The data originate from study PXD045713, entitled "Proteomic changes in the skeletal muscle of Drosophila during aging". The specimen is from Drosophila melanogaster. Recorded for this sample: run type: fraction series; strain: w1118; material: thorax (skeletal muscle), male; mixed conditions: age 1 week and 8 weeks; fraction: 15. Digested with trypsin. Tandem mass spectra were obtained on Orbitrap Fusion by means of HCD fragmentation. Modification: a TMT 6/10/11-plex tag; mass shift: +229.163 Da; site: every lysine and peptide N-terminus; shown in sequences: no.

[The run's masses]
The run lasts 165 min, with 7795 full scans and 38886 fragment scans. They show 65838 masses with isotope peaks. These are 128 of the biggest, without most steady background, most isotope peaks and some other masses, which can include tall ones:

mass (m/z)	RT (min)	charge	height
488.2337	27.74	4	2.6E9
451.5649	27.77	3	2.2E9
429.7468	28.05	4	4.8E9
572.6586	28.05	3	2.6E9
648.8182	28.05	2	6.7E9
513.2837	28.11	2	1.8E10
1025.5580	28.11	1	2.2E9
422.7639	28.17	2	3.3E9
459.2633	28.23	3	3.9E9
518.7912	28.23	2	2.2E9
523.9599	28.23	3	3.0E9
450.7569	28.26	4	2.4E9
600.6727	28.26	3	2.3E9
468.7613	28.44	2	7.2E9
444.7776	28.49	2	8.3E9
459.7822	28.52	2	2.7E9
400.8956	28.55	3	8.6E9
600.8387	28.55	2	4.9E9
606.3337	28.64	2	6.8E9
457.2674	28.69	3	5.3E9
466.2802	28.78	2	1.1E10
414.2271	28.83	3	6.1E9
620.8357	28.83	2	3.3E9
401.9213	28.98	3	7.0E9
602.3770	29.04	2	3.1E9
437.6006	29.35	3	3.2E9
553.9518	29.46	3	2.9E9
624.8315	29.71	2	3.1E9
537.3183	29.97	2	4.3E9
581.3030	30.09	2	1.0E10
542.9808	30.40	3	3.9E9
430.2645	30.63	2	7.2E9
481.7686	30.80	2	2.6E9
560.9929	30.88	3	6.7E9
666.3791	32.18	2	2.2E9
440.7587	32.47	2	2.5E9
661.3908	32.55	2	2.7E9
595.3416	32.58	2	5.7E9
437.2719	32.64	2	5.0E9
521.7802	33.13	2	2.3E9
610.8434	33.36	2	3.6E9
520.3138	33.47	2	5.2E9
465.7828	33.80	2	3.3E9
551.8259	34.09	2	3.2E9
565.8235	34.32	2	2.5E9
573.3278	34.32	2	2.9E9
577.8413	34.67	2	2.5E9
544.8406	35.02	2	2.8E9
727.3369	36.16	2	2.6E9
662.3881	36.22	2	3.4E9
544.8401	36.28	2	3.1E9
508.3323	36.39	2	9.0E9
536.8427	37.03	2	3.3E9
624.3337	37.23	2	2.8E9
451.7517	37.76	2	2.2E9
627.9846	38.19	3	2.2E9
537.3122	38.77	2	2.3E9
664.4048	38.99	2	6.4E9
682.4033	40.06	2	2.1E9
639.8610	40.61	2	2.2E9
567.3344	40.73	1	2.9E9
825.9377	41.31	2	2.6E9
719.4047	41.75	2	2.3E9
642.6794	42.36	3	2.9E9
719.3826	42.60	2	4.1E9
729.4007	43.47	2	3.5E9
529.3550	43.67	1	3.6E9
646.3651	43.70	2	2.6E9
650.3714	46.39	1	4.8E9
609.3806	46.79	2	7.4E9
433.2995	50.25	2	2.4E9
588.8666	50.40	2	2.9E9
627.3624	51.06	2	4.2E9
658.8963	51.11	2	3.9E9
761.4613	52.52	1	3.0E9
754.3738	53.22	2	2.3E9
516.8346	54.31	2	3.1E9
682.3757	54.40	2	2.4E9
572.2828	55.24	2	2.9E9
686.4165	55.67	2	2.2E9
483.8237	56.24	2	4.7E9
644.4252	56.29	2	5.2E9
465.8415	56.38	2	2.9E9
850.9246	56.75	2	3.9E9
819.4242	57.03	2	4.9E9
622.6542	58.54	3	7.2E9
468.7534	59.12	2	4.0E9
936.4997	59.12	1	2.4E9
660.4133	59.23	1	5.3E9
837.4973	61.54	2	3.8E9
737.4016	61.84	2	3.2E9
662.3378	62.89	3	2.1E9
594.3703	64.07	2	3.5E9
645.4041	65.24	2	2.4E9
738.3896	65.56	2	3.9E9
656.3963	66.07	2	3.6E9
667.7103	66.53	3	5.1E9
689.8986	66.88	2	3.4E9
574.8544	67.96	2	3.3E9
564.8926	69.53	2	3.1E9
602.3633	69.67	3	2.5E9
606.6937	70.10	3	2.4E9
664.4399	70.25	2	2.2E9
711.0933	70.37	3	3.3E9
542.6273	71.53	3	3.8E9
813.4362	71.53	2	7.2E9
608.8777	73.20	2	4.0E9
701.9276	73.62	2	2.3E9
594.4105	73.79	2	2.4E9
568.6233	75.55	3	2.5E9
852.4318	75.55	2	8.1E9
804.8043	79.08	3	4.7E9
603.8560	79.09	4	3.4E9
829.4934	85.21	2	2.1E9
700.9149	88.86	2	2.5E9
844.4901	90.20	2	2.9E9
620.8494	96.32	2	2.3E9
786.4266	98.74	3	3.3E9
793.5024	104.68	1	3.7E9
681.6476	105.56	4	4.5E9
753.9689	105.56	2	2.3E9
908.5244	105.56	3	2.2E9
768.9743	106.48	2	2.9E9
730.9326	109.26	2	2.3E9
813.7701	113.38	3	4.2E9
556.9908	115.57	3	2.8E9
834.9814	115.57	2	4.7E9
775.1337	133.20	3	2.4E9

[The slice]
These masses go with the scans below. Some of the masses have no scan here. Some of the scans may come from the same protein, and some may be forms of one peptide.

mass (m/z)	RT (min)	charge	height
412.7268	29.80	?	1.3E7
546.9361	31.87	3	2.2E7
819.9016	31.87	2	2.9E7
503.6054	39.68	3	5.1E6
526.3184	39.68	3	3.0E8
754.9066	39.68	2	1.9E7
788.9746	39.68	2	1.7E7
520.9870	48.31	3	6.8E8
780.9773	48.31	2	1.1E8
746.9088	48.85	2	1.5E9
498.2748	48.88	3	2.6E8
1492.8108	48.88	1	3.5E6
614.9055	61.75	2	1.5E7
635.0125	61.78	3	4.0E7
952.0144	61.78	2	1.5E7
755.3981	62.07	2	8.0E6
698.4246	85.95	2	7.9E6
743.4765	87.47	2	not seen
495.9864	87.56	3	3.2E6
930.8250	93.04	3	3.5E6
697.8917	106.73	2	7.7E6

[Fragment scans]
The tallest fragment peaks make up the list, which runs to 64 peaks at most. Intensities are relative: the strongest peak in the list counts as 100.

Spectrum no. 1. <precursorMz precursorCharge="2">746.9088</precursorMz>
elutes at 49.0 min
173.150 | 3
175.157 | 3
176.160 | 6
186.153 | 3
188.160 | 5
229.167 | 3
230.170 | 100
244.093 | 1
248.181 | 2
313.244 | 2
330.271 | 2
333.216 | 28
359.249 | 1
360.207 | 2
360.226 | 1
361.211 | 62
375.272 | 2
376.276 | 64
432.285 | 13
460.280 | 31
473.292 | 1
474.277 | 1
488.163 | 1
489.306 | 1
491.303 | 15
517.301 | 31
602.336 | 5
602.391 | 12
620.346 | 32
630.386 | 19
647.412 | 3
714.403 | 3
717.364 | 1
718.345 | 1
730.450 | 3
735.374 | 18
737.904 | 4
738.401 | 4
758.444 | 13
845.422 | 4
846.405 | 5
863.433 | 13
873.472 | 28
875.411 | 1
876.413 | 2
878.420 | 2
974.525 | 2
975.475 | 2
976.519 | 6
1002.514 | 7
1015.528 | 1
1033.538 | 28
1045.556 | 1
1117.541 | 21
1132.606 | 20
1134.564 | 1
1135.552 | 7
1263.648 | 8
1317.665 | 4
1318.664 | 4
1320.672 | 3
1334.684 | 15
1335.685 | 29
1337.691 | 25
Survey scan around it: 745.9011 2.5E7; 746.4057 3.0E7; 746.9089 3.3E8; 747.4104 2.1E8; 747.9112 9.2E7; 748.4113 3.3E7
First choice: MVGLQDEDK (prob. 99%)
Peak assignments:
| m/z | ion |
|---|---|
| 376.28 | y1 +K |
| 491.30 | y2 +D |
| 620.35 | y3 +E |
| 735.37 | y4 +D |
| 863.43 | y5 +Q |
| 976.52 | y6 +L |
| 1033.54 | y7 +G |
| 1132.61 | y8 +V |
| 361.21 | b1 +M |
| 460.28 | b2 +V |
| 517.30 | b3 +G |
| 630.39 | b4 +L |
| 758.44 | b5 +Q |
| 873.47 | b6 +D |
| 1002.51 | b7 +E |
| 1117.54 | b8 +D |
| 359.25 | y1-17 |
| 473.29 | y2-18 |
| 474.28 | y2-17 |
| 602.34 | y3-18 |
| 717.36 | y4-18 |
| 718.35 | y4-17 |
| 845.42 | y5-18 |
| 846.41 | y5-17 |
| 1015.53 | y7-18 |
| 333.22 | a1 |
| 432.29 | a2 |
| 489.31 | a3 |
| 602.39 | a4 |
| 730.45 | a5 |
| 974.53 | a7 |
| 737.90 | precursor-18^2 |
| 738.40 | precursor-17^2 |
| 244.09 | internal QD |
| 488.16 | internal QDED |
| 230.17 | tag ion |

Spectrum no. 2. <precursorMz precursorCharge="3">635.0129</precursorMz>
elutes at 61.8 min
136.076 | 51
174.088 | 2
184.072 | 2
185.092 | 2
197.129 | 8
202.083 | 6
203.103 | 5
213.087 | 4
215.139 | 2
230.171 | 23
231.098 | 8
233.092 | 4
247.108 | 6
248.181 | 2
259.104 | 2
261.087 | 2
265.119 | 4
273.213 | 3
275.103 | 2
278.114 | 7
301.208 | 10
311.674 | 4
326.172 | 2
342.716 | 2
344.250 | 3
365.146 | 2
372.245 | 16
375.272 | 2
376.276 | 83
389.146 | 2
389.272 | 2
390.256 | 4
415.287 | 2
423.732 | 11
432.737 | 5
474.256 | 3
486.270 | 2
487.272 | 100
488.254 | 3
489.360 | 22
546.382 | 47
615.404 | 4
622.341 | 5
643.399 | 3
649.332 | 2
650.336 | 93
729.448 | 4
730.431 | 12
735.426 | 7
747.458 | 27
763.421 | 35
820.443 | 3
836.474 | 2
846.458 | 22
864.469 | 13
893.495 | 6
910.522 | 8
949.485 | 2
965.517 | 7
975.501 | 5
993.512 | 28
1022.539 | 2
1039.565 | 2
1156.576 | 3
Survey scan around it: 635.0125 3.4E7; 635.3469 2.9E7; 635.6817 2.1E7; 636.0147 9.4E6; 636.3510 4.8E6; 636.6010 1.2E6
First choice: AADYLTEYNSGIK (prob. 99%)
Peak assignments:
| m/z | ion |
|---|---|
| 376.28 | y1 +K |
| 489.36 | y2 +I |
| 546.38 | y3 +G |
| 747.46 | y5 +NS |
| 910.52 | y6 +Y |
| 1039.57 | y7 +E |
| 301.21 | b1 +A |
| 372.25 | b2 +A |
| 487.27 | b3 +D |
| 650.34 | b4 +Y |
| 763.42 | b5 +L |
| 864.47 | b6 +T |
| 993.51 | b7 +E |
| 1156.58 | b8 +Y |
| 615.40 | y4-18 |
| 729.45 | y5-18 |
| 730.43 | y5-17 |
| 893.50 | y6-17 |
| 1022.54 | y7-17 |
| 846.46 | b6-18 |
| 975.50 | b7-18 |
| 273.21 | a1 |
| 344.25 | a2 |
| 622.34 | a4 |
| 735.43 | a5 |
| 836.47 | a6 |
| 965.52 | a7 |
| 174.09 | internal NS-28 |
| 184.07 | internal NS-18 |
| 197.13 | internal LT-18 |
| 202.08 | internal NS |
| 203.10 | internal TE-28 |
| 213.09 | internal TE-18 |
| 215.14 | internal LT |
| 231.10 | internal TE |
| 259.10 | internal NSG |
| 278.11 | internal YN |
| 365.15 | internal YNS |
| 136.08 | imm(Y) |
| 230.17 | tag ion |

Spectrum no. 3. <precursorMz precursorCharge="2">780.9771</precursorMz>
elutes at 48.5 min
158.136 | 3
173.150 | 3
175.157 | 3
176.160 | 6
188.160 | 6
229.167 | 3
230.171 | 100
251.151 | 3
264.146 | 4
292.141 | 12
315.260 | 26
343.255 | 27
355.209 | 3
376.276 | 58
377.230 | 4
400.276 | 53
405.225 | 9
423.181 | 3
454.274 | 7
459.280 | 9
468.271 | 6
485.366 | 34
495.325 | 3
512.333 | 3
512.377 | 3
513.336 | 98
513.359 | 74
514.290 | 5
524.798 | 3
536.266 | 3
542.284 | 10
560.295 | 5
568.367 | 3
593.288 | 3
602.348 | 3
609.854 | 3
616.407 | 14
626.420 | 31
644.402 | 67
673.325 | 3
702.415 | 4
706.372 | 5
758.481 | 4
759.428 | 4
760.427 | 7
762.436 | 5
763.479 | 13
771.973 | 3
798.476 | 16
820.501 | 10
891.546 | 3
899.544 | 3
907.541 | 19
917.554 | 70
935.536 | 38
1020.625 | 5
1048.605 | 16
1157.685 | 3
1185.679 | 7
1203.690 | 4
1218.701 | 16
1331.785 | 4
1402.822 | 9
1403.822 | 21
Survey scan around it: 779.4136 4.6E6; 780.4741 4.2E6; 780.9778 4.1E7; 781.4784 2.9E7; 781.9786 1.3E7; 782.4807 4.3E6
First choice: IGIMPGHIHK (prob. 99%)
Peak assignments:
| m/z | ion |
|---|---|
| 376.28 | y1 +K |
| 513.34 | y2 +H |
| 626.42 | y3 +I |
| 763.48 | y4 +H |
| 820.50 | y5 +G |
| 917.55 | y6 +P |
| 459.28 | y6^2 |
| 524.80 | y7^2 +M |
| 1218.70 | y9 +GI |
| 609.85 | y9^2 |
| 343.26 | b1 +I |
| 400.28 | b2 +G |
| 513.36 | b3 +I |
| 644.40 | b4 +M |
| 798.48 | b6 +PG |
| 935.54 | b7 +H |
| 468.27 | b7^2 |
| 1185.68 | b9 +IH |
| 495.33 | y2-18 |
| 315.26 | a1 |
| 485.37 | a3 |
| 616.41 | a4 |
| 907.54 | a7 |
| 1157.69 | a9 |
| 771.97 | precursor-18^2 |
| 251.15 | internal HI |
| 292.14 | internal PGH |
| 405.23 | internal PGHI |
| 423.18 | internal MPGH |
| 542.28 | internal PGHIH |
| 230.17 | tag ion |

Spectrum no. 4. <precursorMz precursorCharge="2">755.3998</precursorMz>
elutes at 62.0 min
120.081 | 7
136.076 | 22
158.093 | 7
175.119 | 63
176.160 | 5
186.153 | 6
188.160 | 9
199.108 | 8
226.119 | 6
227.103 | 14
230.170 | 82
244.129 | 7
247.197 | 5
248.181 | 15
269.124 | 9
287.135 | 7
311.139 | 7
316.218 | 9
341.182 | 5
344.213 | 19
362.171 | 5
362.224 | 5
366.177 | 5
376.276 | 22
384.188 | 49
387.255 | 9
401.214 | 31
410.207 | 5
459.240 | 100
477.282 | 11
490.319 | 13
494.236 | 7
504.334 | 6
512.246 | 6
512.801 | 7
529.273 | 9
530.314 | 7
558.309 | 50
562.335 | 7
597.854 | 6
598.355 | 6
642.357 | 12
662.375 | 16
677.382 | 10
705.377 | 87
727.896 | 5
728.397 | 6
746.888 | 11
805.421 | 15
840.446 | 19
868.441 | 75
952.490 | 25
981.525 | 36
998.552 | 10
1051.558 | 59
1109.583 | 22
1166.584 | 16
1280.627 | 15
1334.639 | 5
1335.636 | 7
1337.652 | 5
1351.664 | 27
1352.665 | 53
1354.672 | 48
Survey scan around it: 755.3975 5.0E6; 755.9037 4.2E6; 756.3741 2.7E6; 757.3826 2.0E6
First choice: NDVFYLQPER (prob. 99%)
Peak assignments:
| m/z | ion |
|---|---|
| 175.12 | y1 +R |
| 401.21 | y3 +PE |
| 529.27 | y4 +Q |
| 642.36 | y5 +L |
| 805.42 | y6 +Y |
| 952.49 | y7 +F |
| 1051.56 | y8 +V |
| 1166.58 | y9 +D |
| 344.21 | b1 +N |
| 459.24 | b2 +D |
| 558.31 | b3 +V |
| 705.38 | b4 +F |
| 868.44 | b5 +Y |
| 981.53 | b6 +L |
| 1109.58 | b7 +Q |
| 158.09 | y1-17 |
| 287.14 | y2-17 |
| 384.19 | y3-17 |
| 512.25 | y4-17 |
| 316.22 | a1 |
| 530.31 | a3 |
| 677.38 | a4 |
| 840.45 | a5 |
| 746.89 | precursor-17^2 |
| 199.11 | internal PE-28 |
| 226.12 | internal QP |
| 227.10 | internal PE |
| 311.14 | internal FY |
| 362.17 | internal DVF |
| 410.21 | internal VFY |
| 120.08 | imm(F) |
| 136.08 | imm(Y) |
| 230.17 | tag ion |

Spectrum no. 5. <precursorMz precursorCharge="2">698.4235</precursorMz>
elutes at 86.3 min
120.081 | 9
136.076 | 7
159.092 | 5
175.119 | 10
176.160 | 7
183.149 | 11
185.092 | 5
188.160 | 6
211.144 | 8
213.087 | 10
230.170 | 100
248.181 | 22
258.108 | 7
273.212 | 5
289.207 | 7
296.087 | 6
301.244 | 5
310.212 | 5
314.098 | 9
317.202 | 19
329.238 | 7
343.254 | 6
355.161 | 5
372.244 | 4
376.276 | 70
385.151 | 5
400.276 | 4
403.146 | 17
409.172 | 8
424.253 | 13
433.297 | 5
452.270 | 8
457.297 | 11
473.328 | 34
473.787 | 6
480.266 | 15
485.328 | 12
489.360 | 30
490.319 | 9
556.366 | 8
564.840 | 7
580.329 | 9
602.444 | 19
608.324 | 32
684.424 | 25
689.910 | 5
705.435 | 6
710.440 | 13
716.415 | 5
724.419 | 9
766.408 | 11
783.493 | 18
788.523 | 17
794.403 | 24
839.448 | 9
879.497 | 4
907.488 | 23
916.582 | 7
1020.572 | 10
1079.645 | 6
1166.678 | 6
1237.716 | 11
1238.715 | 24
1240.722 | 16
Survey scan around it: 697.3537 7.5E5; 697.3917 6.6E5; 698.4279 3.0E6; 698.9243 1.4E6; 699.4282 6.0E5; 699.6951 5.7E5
First choice: SYQWLLK (prob. 99%)
Peak assignments:
| m/z | ion |
|---|---|
| 376.28 | y1 +K |
| 489.36 | y2 +L |
| 602.44 | y3 +L |
| 788.52 | y4 +W |
| 916.58 | y5 +Q |
| 1079.65 | y6 +Y |
| 317.20 | b1 +S |
| 480.27 | b2 +Y |
| 608.32 | b3 +Q |
| 794.40 | b4 +W |
| 907.49 | b5 +L |
| 1020.57 | b6 +L |
| 289.21 | a1 |
| 452.27 | a2 |
| 580.33 | a3 |
| 766.41 | a4 |
| 879.50 | a5 |
| 689.91 | precursor-17^2 |
| 136.08 | imm(Y) |
| 159.09 | imm(W) |
| 230.17 | tag ion |

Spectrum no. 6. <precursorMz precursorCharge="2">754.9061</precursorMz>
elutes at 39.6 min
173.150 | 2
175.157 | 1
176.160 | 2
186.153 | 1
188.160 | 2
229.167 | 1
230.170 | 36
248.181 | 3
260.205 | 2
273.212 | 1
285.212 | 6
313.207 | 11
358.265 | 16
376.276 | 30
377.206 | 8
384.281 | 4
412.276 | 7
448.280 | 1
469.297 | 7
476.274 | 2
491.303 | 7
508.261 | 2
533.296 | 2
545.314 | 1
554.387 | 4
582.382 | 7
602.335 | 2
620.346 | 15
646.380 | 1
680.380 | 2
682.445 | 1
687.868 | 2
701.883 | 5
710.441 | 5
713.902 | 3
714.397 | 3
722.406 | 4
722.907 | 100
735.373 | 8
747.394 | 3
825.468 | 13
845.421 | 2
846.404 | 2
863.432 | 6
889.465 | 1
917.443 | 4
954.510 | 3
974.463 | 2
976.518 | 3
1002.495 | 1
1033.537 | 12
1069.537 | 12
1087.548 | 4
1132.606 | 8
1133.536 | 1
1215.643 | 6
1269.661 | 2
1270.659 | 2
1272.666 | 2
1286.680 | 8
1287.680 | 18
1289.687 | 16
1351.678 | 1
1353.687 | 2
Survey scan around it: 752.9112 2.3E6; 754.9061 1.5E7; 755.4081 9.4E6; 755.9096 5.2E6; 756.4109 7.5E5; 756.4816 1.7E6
Relative to scan 1, the neutral mass is about 15.99 Da heavier. Recurring here: that scan's y1, y2, y3, y4, y5, y6, y7 and y8. Moved by the same mass: that scan's b1 to 377.21, b2 to 476.27, b3 to 533.30, b4 to 646.38, b6 to 889.47.
First choice: M[Oxidation]VGLQDEDK (prob. 99%)
Peak assignments:
| m/z | ion |
|---|---|
| 376.28 | y1 +K |
| 491.30 | y2 +D |
| 620.35 | y3 +E |
| 735.37 | y4 +D |
| 863.43 | y5 +Q |
| 976.52 | y6 +L |
| 1033.54 | y7 +G |
| 1132.61 | y8 +V |
| 377.21 | b1 +M[Oxidation] |
| 476.27 | b2 +V |
| 533.30 | b3 +G |
| 646.38 | b4 +L |
| 889.47 | b6 +QD |
| 1133.54 | b8 +ED |
| 358.27 | y1-18 |
| 602.34 | y3-18 |
| 845.42 | y5-18 |
| 846.40 | y5-17 |
| 412.28 | b2-64 |
| 469.30 | b3-64 |
| 582.38 | b4-64 |
| 710.44 | b5-64 |
| 825.47 | b6-64 |
| 954.51 | b7-64 |
| 1069.54 | b8-64 |
| 448.28 | a2 |
| 722.91 | precursor-64^2 |
| 230.17 | tag ion |

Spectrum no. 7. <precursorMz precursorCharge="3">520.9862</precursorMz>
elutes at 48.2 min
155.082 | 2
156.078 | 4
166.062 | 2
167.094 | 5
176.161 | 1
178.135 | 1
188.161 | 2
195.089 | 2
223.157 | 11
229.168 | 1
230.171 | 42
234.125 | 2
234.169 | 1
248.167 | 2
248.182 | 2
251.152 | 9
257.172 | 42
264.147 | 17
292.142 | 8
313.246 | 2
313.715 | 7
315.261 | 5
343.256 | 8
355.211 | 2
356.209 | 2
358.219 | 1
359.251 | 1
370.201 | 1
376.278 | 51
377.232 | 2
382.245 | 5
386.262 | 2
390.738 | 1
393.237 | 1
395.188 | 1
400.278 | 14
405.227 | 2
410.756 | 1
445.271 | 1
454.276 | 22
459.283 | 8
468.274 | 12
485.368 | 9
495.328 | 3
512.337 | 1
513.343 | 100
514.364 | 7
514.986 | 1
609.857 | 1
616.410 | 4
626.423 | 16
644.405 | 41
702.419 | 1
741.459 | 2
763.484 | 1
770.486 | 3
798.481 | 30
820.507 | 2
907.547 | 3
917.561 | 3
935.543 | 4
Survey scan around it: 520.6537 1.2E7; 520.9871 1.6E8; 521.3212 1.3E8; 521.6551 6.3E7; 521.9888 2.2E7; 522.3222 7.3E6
The same neutral mass as scan 3, at another charge and at about the same time. Shared peaks include scan 3's y1, y2, y3, y4, y5, y6, y6^2 and y9^2.
First choice: IGIMPGHIHK (prob. 99%)
Peak assignments:
| m/z | ion |
|---|---|
| 376.28 | y1 +K |
| 513.34 | y2 +H |
| 257.17 | y2^2 |
| 626.42 | y3 +I |
| 313.72 | y3^2 |
| 763.48 | y4 +H |
| 382.25 | y4^2 |
| 820.51 | y5 +G |
| 410.76 | y5^2 |
| 917.56 | y6 +P |
| 459.28 | y6^2 |
| 609.86 | y9^2 +GIM |
| 343.26 | b1 +I |
| 400.28 | b2 +G |
| 644.41 | b4 +IM |
| 741.46 | b5 +P |
| 798.48 | b6 +G |
| 935.54 | b7 +H |
| 468.27 | b7^2 |
| 359.25 | y1-17 |
| 495.33 | y2-18 |
| 315.26 | a1 |
| 485.37 | a3 |
| 616.41 | a4 |
| 770.49 | a6 |
| 907.55 | a7 |
| 514.99 | precursor-18^3 |
| 155.08 | internal PG |
| 167.09 | internal GH-28 |
| 195.09 | internal GH |
| 223.16 | internal HI-28 |
| 251.15 | internal HI |
| 292.14 | internal PGH |
| 405.23 | internal PGHI |
| 230.17 | tag ion |

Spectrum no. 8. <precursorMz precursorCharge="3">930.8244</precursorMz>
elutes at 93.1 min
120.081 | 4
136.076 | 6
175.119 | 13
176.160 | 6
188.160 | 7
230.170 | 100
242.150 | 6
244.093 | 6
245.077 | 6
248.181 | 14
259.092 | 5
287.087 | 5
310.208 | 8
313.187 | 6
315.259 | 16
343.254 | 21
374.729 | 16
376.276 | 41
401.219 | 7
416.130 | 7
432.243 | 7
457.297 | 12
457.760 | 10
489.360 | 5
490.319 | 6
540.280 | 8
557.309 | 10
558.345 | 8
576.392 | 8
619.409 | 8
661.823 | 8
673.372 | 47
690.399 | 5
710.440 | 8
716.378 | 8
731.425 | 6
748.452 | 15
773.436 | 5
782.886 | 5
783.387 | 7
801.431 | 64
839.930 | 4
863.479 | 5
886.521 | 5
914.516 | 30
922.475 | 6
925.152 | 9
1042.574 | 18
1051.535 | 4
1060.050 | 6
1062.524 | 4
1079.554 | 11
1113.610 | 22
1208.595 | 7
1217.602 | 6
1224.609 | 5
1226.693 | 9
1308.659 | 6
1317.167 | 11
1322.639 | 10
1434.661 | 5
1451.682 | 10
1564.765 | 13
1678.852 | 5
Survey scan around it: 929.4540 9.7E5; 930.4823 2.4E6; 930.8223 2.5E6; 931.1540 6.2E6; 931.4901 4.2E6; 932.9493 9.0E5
First choice: LNTDQIQAILENESEDESRK (prob. 99%)
Peak assignments:
| m/z | ion |
|---|---|
| 376.28 | y1 +K |
| 619.41 | y3 +SR |
| 310.21 | y3^2 |
| 748.45 | y4 +E |
| 374.73 | y4^2 |
| 863.48 | y5 +D |
| 432.24 | y5^2 |
| 1079.55 | y7 +SE |
| 540.28 | y7^2 |
| 1208.60 | y8 +E |
| 1322.64 | y9 +N |
| 661.82 | y9^2 |
| 1451.68 | y10 +E |
| 1564.77 | y11 +L |
| 782.89 | y11^2 |
| 1224.61 | y19^2 |
| 343.25 | b1 +L |
| 457.30 | b2 +N |
| 558.35 | b3 +T |
| 673.37 | b4 +D |
| 801.43 | b5 +Q |
| 914.52 | b6 +I |
| 1042.57 | b7 +Q |
| 1113.61 | b8 +A |
| 1226.69 | b9 +I |
| 731.43 | y4-17 |
| 1062.52 | y7-17 |
| 1434.66 | y10-17 |
| 315.26 | a1 |
| 773.44 | a5 |
| 886.52 | a6 |
| 925.15 | precursor-17^3 |
| 242.15 | internal QI |
| 244.09 | internal DQ |
| 245.08 | internal ED |
| 313.19 | internal IQA |
| 230.17 | tag ion |
| 783.39 | y11^2 iso1 |

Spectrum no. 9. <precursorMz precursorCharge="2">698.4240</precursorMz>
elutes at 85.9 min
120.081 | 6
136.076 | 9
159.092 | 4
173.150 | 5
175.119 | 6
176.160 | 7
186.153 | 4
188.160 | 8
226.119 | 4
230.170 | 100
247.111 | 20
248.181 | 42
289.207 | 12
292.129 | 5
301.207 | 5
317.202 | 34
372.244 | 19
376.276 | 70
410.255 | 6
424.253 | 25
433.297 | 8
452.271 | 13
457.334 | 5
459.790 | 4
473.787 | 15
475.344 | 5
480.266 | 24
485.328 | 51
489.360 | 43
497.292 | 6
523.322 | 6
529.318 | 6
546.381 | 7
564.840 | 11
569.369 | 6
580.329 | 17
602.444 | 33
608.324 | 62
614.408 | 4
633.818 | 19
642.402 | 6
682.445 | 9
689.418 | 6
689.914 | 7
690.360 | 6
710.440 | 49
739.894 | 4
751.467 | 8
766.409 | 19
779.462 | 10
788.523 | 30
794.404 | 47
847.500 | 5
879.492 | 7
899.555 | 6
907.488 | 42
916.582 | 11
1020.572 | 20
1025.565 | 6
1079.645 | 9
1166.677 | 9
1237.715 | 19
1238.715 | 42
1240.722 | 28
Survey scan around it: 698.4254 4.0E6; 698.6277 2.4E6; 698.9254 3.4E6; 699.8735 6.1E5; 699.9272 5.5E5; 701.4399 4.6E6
The same precursor as scan 5 and at about the same time. Recurring here: that scan's b5, b6, y1, y2, y3, y4, y5 and y6.
First choice: SYQWLLK (prob. 99%)
Peak assignments:
| m/z | ion |
|---|---|
| 376.28 | y1 +K |
| 489.36 | y2 +L |
| 602.44 | y3 +L |
| 788.52 | y4 +W |
| 916.58 | y5 +Q |
| 1079.65 | y6 +Y |
| 317.20 | b1 +S |
| 480.27 | b2 +Y |
| 608.32 | b3 +Q |
| 794.40 | b4 +W |
| 907.49 | b5 +L |
| 1020.57 | b6 +L |
| 899.56 | y5-17 |
| 289.21 | a1 |
| 452.27 | a2 |
| 580.33 | a3 |
| 766.41 | a4 |
| 879.49 | a5 |
| 689.42 | precursor-18^2 |
| 689.91 | precursor-17^2 |
| 292.13 | internal YQ |
| 136.08 | imm(Y) |
| 159.09 | imm(W) |
| 230.17 | tag ion |

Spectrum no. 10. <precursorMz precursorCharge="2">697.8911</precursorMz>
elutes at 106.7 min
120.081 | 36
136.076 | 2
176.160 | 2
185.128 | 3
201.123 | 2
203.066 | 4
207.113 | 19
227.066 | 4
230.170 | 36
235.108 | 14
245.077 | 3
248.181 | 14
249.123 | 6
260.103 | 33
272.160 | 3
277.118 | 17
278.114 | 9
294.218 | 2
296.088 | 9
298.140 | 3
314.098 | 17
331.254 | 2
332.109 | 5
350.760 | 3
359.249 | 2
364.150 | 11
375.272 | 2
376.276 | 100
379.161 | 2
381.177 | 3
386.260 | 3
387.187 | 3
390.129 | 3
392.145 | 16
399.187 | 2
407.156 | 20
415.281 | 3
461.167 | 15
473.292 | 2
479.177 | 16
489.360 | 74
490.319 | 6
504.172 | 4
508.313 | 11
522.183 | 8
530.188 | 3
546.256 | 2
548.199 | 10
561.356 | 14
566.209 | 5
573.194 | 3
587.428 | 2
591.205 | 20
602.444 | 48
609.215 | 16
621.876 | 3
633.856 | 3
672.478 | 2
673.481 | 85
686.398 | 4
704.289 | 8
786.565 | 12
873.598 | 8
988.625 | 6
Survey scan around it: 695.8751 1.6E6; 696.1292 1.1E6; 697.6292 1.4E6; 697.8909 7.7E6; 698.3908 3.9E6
First choice: no peptide assigned

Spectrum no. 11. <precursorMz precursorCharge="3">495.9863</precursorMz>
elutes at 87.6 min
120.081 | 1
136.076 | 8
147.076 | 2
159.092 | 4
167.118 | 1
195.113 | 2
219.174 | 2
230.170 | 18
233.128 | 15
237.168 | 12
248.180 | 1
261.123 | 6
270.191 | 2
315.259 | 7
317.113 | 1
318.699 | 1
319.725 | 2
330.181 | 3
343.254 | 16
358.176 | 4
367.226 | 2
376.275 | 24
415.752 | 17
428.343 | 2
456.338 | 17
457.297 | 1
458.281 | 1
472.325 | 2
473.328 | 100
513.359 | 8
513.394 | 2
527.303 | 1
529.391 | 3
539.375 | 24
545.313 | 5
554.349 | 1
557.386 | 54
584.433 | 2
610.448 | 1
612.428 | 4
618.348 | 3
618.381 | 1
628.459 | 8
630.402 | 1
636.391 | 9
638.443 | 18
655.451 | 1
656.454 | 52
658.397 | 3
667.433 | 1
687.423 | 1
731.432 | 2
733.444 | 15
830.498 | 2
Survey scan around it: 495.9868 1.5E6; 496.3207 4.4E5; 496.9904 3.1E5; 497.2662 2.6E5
First choice: IITVPPYPK (prob. 99%)
Peak assignments:
| m/z | ion |
|---|---|
| 376.28 | y1 +K |
| 473.33 | y2 +P |
| 237.17 | y2^2 |
| 636.39 | y3 +Y |
| 318.70 | y3^2 |
| 733.44 | y4 +P |
| 367.23 | y4^2 |
| 830.50 | y5 +P |
| 415.75 | y5^2 |
| 343.25 | b1 +I |
| 456.34 | b2 +I |
| 557.39 | b3 +T |
| 656.45 | b4 +V |
| 618.38 | y3-18 |
| 539.38 | b3-18 |
| 638.44 | b4-18 |
| 315.26 | a1 |
| 428.34 | a2 |
| 529.39 | a3 |
| 628.46 | a4 |
| 167.12 | internal PP-28 |
| 195.11 | internal PP |
| 233.13 | internal PY-28 |
| 261.12 | internal PY |
| 358.18 | internal PPY |
| 136.08 | imm(Y) |
| 230.17 | tag ion |

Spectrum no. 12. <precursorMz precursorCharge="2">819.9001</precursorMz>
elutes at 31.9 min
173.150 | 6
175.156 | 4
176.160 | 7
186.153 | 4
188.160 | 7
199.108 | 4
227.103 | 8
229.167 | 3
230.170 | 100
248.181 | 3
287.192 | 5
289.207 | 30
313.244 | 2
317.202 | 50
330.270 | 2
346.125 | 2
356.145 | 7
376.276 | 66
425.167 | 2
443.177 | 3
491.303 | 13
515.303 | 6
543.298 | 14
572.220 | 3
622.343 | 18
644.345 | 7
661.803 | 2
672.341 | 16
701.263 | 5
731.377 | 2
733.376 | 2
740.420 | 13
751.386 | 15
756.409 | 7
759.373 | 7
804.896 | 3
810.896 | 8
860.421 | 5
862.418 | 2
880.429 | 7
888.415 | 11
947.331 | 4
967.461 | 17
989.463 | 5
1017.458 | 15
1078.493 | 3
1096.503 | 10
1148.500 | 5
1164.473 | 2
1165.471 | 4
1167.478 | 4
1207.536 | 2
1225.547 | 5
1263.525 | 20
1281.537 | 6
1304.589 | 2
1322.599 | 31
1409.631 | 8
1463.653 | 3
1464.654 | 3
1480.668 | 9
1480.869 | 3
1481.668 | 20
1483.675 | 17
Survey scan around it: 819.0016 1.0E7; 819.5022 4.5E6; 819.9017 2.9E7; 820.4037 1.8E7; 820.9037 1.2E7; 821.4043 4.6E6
First choice: SPEESEEMDK (prob. 99%)
Peak assignments:
| m/z | ion |
|---|---|
| 376.28 | y1 +K |
| 491.30 | y2 +D |
| 622.34 | y3 +M |
| 751.39 | y4 +E |
| 880.43 | y5 +E |
| 967.46 | y6 +S |
| 1096.50 | y7 +E |
| 1225.55 | y8 +E |
| 1322.60 | y9 +P |
| 661.80 | y9^2 |
| 317.20 | b1 +S |
| 543.30 | b3 +PE |
| 672.34 | b4 +E |
| 759.37 | b5 +S |
| 888.42 | b6 +E |
| 1017.46 | b7 +E |
| 1148.50 | b8 +M |
| 1263.53 | b9 +D |
| 733.38 | y4-18 |
| 862.42 | y5-18 |
| 1078.49 | y7-18 |
| 1207.54 | y8-18 |
| 1304.59 | y9-18 |
| 289.21 | a1 |
| 515.30 | a3 |
| 644.35 | a4 |
| 731.38 | a5 |
| 860.42 | a6 |
| 989.46 | a7 |
| 810.90 | precursor-18^2 |
| 199.11 | internal PE-28 |
| 227.10 | internal PE |
| 346.13 | internal EES |
| 356.15 | internal PEE |
| 443.18 | internal PEES |
| 572.22 | internal PEESE |
| 701.26 | internal PEESEE |
| 230.17 | tag ion |

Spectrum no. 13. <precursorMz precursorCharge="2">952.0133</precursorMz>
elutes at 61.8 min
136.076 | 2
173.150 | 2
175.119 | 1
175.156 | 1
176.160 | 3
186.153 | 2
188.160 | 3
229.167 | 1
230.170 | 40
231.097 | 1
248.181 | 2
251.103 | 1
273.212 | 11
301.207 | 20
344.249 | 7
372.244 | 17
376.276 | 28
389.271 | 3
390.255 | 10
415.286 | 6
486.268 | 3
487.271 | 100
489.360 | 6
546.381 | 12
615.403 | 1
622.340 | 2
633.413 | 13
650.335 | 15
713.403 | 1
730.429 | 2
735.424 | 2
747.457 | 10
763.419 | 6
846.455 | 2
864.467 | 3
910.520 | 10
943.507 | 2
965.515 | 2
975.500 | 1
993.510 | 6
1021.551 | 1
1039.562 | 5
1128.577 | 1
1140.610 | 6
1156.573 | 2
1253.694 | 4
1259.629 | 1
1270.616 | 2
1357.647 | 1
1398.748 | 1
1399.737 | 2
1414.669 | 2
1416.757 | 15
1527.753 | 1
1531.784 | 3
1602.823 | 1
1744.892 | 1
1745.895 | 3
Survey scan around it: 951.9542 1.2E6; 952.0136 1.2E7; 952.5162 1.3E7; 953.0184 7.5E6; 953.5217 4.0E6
The same neutral mass as scan 2, at another charge and at about the same time. Recurring here: that scan's b7, b8, y1, y2, y3, y5, y6 and y7.
First choice: AADYLTEYNSGIK (prob. 99%)
Peak assignments:
| m/z | ion |
|---|---|
| 376.28 | y1 +K |
| 489.36 | y2 +I |
| 546.38 | y3 +G |
| 633.41 | y4 +S |
| 747.46 | y5 +N |
| 910.52 | y6 +Y |
| 1039.56 | y7 +E |
| 1140.61 | y8 +T |
| 1253.69 | y9 +L |
| 1416.76 | y10 +Y |
| 1531.78 | y11 +D |
| 1602.82 | y12 +A |
| 301.21 | b1 +A |
| 372.24 | b2 +A |
| 487.27 | b3 +D |
| 650.34 | b4 +Y |
| 763.42 | b5 +L |
| 864.47 | b6 +T |
| 993.51 | b7 +E |
| 1156.57 | b8 +Y |
| 1270.62 | b9 +N |
| 1357.65 | b10 +S |
| 1414.67 | b11 +G |
| 1527.75 | b12 +I |
| 615.40 | y4-18 |
| 730.43 | y5-17 |
| 1021.55 | y7-18 |
| 1398.75 | y10-18 |
| 1399.74 | y10-17 |
| 846.46 | b6-18 |
| 975.50 | b7-18 |
| 273.21 | a1 |
| 344.25 | a2 |
| 622.34 | a4 |
| 735.42 | a5 |
| 965.52 | a7 |
| 1128.58 | a8 |
| 943.51 | precursor-17^2 |
| 231.10 | internal TE |
| 136.08 | imm(Y) |
| 230.17 | tag ion |

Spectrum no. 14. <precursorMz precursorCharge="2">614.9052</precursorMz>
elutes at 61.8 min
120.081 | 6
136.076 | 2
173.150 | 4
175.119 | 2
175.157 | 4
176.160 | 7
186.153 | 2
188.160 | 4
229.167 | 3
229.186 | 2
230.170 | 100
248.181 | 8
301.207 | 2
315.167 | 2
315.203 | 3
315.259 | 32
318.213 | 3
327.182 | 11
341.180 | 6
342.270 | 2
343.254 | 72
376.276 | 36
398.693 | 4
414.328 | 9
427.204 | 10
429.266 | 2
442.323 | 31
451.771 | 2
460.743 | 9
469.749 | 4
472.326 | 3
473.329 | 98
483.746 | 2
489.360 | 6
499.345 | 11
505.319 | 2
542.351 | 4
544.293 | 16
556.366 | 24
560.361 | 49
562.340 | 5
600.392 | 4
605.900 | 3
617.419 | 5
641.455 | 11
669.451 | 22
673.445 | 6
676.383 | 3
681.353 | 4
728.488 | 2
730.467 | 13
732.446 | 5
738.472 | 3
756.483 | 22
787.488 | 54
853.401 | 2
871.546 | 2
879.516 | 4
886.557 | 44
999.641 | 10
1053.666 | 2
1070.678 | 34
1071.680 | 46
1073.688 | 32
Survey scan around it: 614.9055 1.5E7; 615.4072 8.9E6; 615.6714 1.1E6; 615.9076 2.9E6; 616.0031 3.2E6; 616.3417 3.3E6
First choice: LVGGISPK (prob. 99%)
Peak assignments:
| m/z | ion |
|---|---|
| 376.28 | y1 +K |
| 473.33 | y2 +P |
| 560.36 | y3 +S |
| 673.45 | y4 +I |
| 730.47 | y5 +G |
| 787.49 | y6 +G |
| 886.56 | y7 +V |
| 343.25 | b1 +L |
| 442.32 | b2 +V |
| 499.35 | b3 +G |
| 556.37 | b4 +G |
| 669.45 | b5 +I |
| 756.48 | b6 +S |
| 542.35 | y3-18 |
| 738.47 | b6-18 |
| 315.26 | a1 |
| 414.33 | a2 |
| 641.46 | a5 |
| 728.49 | a6 |
| 605.90 | precursor-18^2 |
| 315.17 | internal GGIS |
| 230.17 | tag ion |

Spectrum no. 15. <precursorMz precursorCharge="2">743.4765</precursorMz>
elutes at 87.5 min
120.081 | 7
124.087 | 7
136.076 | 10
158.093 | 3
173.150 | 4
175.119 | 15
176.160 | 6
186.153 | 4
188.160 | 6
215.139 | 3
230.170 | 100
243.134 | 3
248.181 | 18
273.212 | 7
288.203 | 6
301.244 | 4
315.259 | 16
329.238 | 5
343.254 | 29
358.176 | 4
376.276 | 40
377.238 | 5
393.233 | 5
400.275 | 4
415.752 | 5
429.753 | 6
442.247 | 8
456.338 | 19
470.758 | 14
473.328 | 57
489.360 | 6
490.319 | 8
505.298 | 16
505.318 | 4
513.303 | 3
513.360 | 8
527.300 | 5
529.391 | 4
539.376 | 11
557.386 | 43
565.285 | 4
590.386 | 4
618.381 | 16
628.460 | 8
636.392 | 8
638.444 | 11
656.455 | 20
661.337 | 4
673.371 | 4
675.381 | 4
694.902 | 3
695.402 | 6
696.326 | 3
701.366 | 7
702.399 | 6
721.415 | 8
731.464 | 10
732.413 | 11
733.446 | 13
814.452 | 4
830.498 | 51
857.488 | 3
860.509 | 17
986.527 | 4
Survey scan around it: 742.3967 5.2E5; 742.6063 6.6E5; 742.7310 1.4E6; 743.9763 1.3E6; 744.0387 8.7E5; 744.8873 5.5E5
Same neutral mass as scan 11, at another charge and at about the same time. The peaks in common include scan 11's b3, b4, y1, y2, y3, y4, y5 and y5^2.
First choice: IITVPPYPK (prob. 99%)
Peak assignments:
| m/z | ion |
|---|---|
| 376.28 | y1 +K |
| 473.33 | y2 +P |
| 636.39 | y3 +Y |
| 733.45 | y4 +P |
| 830.50 | y5 +P |
| 415.75 | y5^2 |
| 343.25 | b1 +I |
| 456.34 | b2 +I |
| 557.39 | b3 +T |
| 656.46 | b4 +V |
| 618.38 | y3-18 |
| 539.38 | b3-18 |
| 638.44 | b4-18 |
| 315.26 | a1 |
| 529.39 | a3 |
| 628.46 | a4 |
| 215.14 | internal IT |
| 358.18 | internal PPY |
| 136.08 | imm(Y) |
| 230.17 | tag ion |

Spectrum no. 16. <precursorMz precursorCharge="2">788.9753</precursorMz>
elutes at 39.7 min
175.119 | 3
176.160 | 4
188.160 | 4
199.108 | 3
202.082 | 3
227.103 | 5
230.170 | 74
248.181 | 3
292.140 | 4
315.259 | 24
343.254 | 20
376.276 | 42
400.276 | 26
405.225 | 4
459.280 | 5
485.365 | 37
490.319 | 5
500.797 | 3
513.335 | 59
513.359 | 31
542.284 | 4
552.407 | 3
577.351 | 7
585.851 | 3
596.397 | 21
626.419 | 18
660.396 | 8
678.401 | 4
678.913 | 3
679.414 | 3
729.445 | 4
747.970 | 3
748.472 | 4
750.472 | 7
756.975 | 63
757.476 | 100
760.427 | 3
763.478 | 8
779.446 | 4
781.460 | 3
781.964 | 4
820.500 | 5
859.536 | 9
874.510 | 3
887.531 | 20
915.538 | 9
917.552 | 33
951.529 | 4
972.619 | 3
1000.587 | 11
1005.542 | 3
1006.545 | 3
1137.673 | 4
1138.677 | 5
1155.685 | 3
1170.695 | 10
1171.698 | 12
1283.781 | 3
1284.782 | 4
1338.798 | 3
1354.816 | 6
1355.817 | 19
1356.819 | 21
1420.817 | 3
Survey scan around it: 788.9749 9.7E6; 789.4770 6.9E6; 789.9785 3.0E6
Compared with scan 3, this peptide measures about 16.00 Da heavier. Shared peaks include that scan's b3, y1, y2, y3, y4, y5, y6 and y6^2. Moved by the same mass: scan 3's b4 to 660.40, b7 to 951.53.
First choice: IGIM[Oxidation]PGHIHK (prob. 99%)
Peak assignments:
| m/z | ion |
|---|---|
| 376.28 | y1 +K |
| 513.34 | y2 +H |
| 626.42 | y3 +I |
| 763.48 | y4 +H |
| 820.50 | y5 +G |
| 917.55 | y6 +P |
| 459.28 | y6^2 |
| 343.25 | b1 +I |
| 400.28 | b2 +G |
| 513.36 | b3 +I |
| 660.40 | b4 +M[Oxidation] |
| 951.53 | b7 +PGH |
| 1000.59 | y7-64 |
| 1170.70 | y9-64 |
| 596.40 | b4-64 |
| 750.47 | b6-64 |
| 887.53 | b7-64 |
| 1137.67 | b9-64 |
| 315.26 | a1 |
| 485.37 | a3 |
| 756.98 | precursor-64^2 |
| 292.14 | internal PGH |
| 405.23 | internal PGHI |
| 542.28 | internal PGHIH |
| 230.17 | tag ion |
| 757.48 | precursor-64^2 iso1 |
| 1138.68 | b9-64 iso1 |
| 1171.70 | y9-64 iso1 |

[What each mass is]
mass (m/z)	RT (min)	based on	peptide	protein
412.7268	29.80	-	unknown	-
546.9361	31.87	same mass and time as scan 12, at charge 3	SPEESEEMDK	woc
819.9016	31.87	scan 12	SPEESEEMDK	woc
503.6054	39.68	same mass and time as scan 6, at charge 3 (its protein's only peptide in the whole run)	M[Oxidation]VGLQDEDK	GEO01508p1 (Q9W022) (rests on one peptide)
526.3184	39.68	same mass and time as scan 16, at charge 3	IGIM[Oxidation]PGHIHK	Scsalpha1
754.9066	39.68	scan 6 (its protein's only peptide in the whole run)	M[Oxidation]VGLQDEDK	GEO01508p1 (Q9W022) (rests on one peptide)
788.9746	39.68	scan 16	IGIM[Oxidation]PGHIHK	Scsalpha1
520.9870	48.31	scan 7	IGIMPGHIHK	Scsalpha1
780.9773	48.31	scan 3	IGIMPGHIHK	Scsalpha1
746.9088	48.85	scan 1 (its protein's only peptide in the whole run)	MVGLQDEDK	GEO01508p1 (Q9W022) (rests on one peptide)
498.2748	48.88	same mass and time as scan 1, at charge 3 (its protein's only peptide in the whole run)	MVGLQDEDK	GEO01508p1 (Q9W022) (rests on one peptide)
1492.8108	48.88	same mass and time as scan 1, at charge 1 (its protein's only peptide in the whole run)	MVGLQDEDK	GEO01508p1 (Q9W022) (rests on one peptide)
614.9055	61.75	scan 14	LVGGISPK	Scsalpha1
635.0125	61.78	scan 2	AADYLTEYNSGIK	Scsalpha1
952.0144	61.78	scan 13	AADYLTEYNSGIK	Scsalpha1
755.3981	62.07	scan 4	NDVFYLQPER	woc
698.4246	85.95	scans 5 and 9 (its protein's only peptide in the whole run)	SYQWLLK	Mitochondrial chaperone BCS1 (Q1EHJ2) (rests on one peptide)
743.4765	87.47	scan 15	IITVPPYPK	woc
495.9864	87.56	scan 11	IITVPPYPK	woc
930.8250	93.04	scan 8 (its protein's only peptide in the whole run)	LNTDQIQAILENESEDESRK	polyprotein (rests on one peptide)
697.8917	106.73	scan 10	unknown	-

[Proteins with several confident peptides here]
- Scans 2, 3, 7, 13, 14 and 16: 3 peptides of Succinate--CoA ligase [ADP/GDP-forming] subunit alpha, mitochondrial (Scsalpha1, Q94522). These scans cover residues 64-71, 165-174 and 248-260 of its 328 residues.
- Scans 4, 11, 12 and 15: 3 peptides of Without children, isoform B (woc, A8JRE3). These scans cover residues 450-459, 1117-1125 and 1654-1663 of its 1703 residues.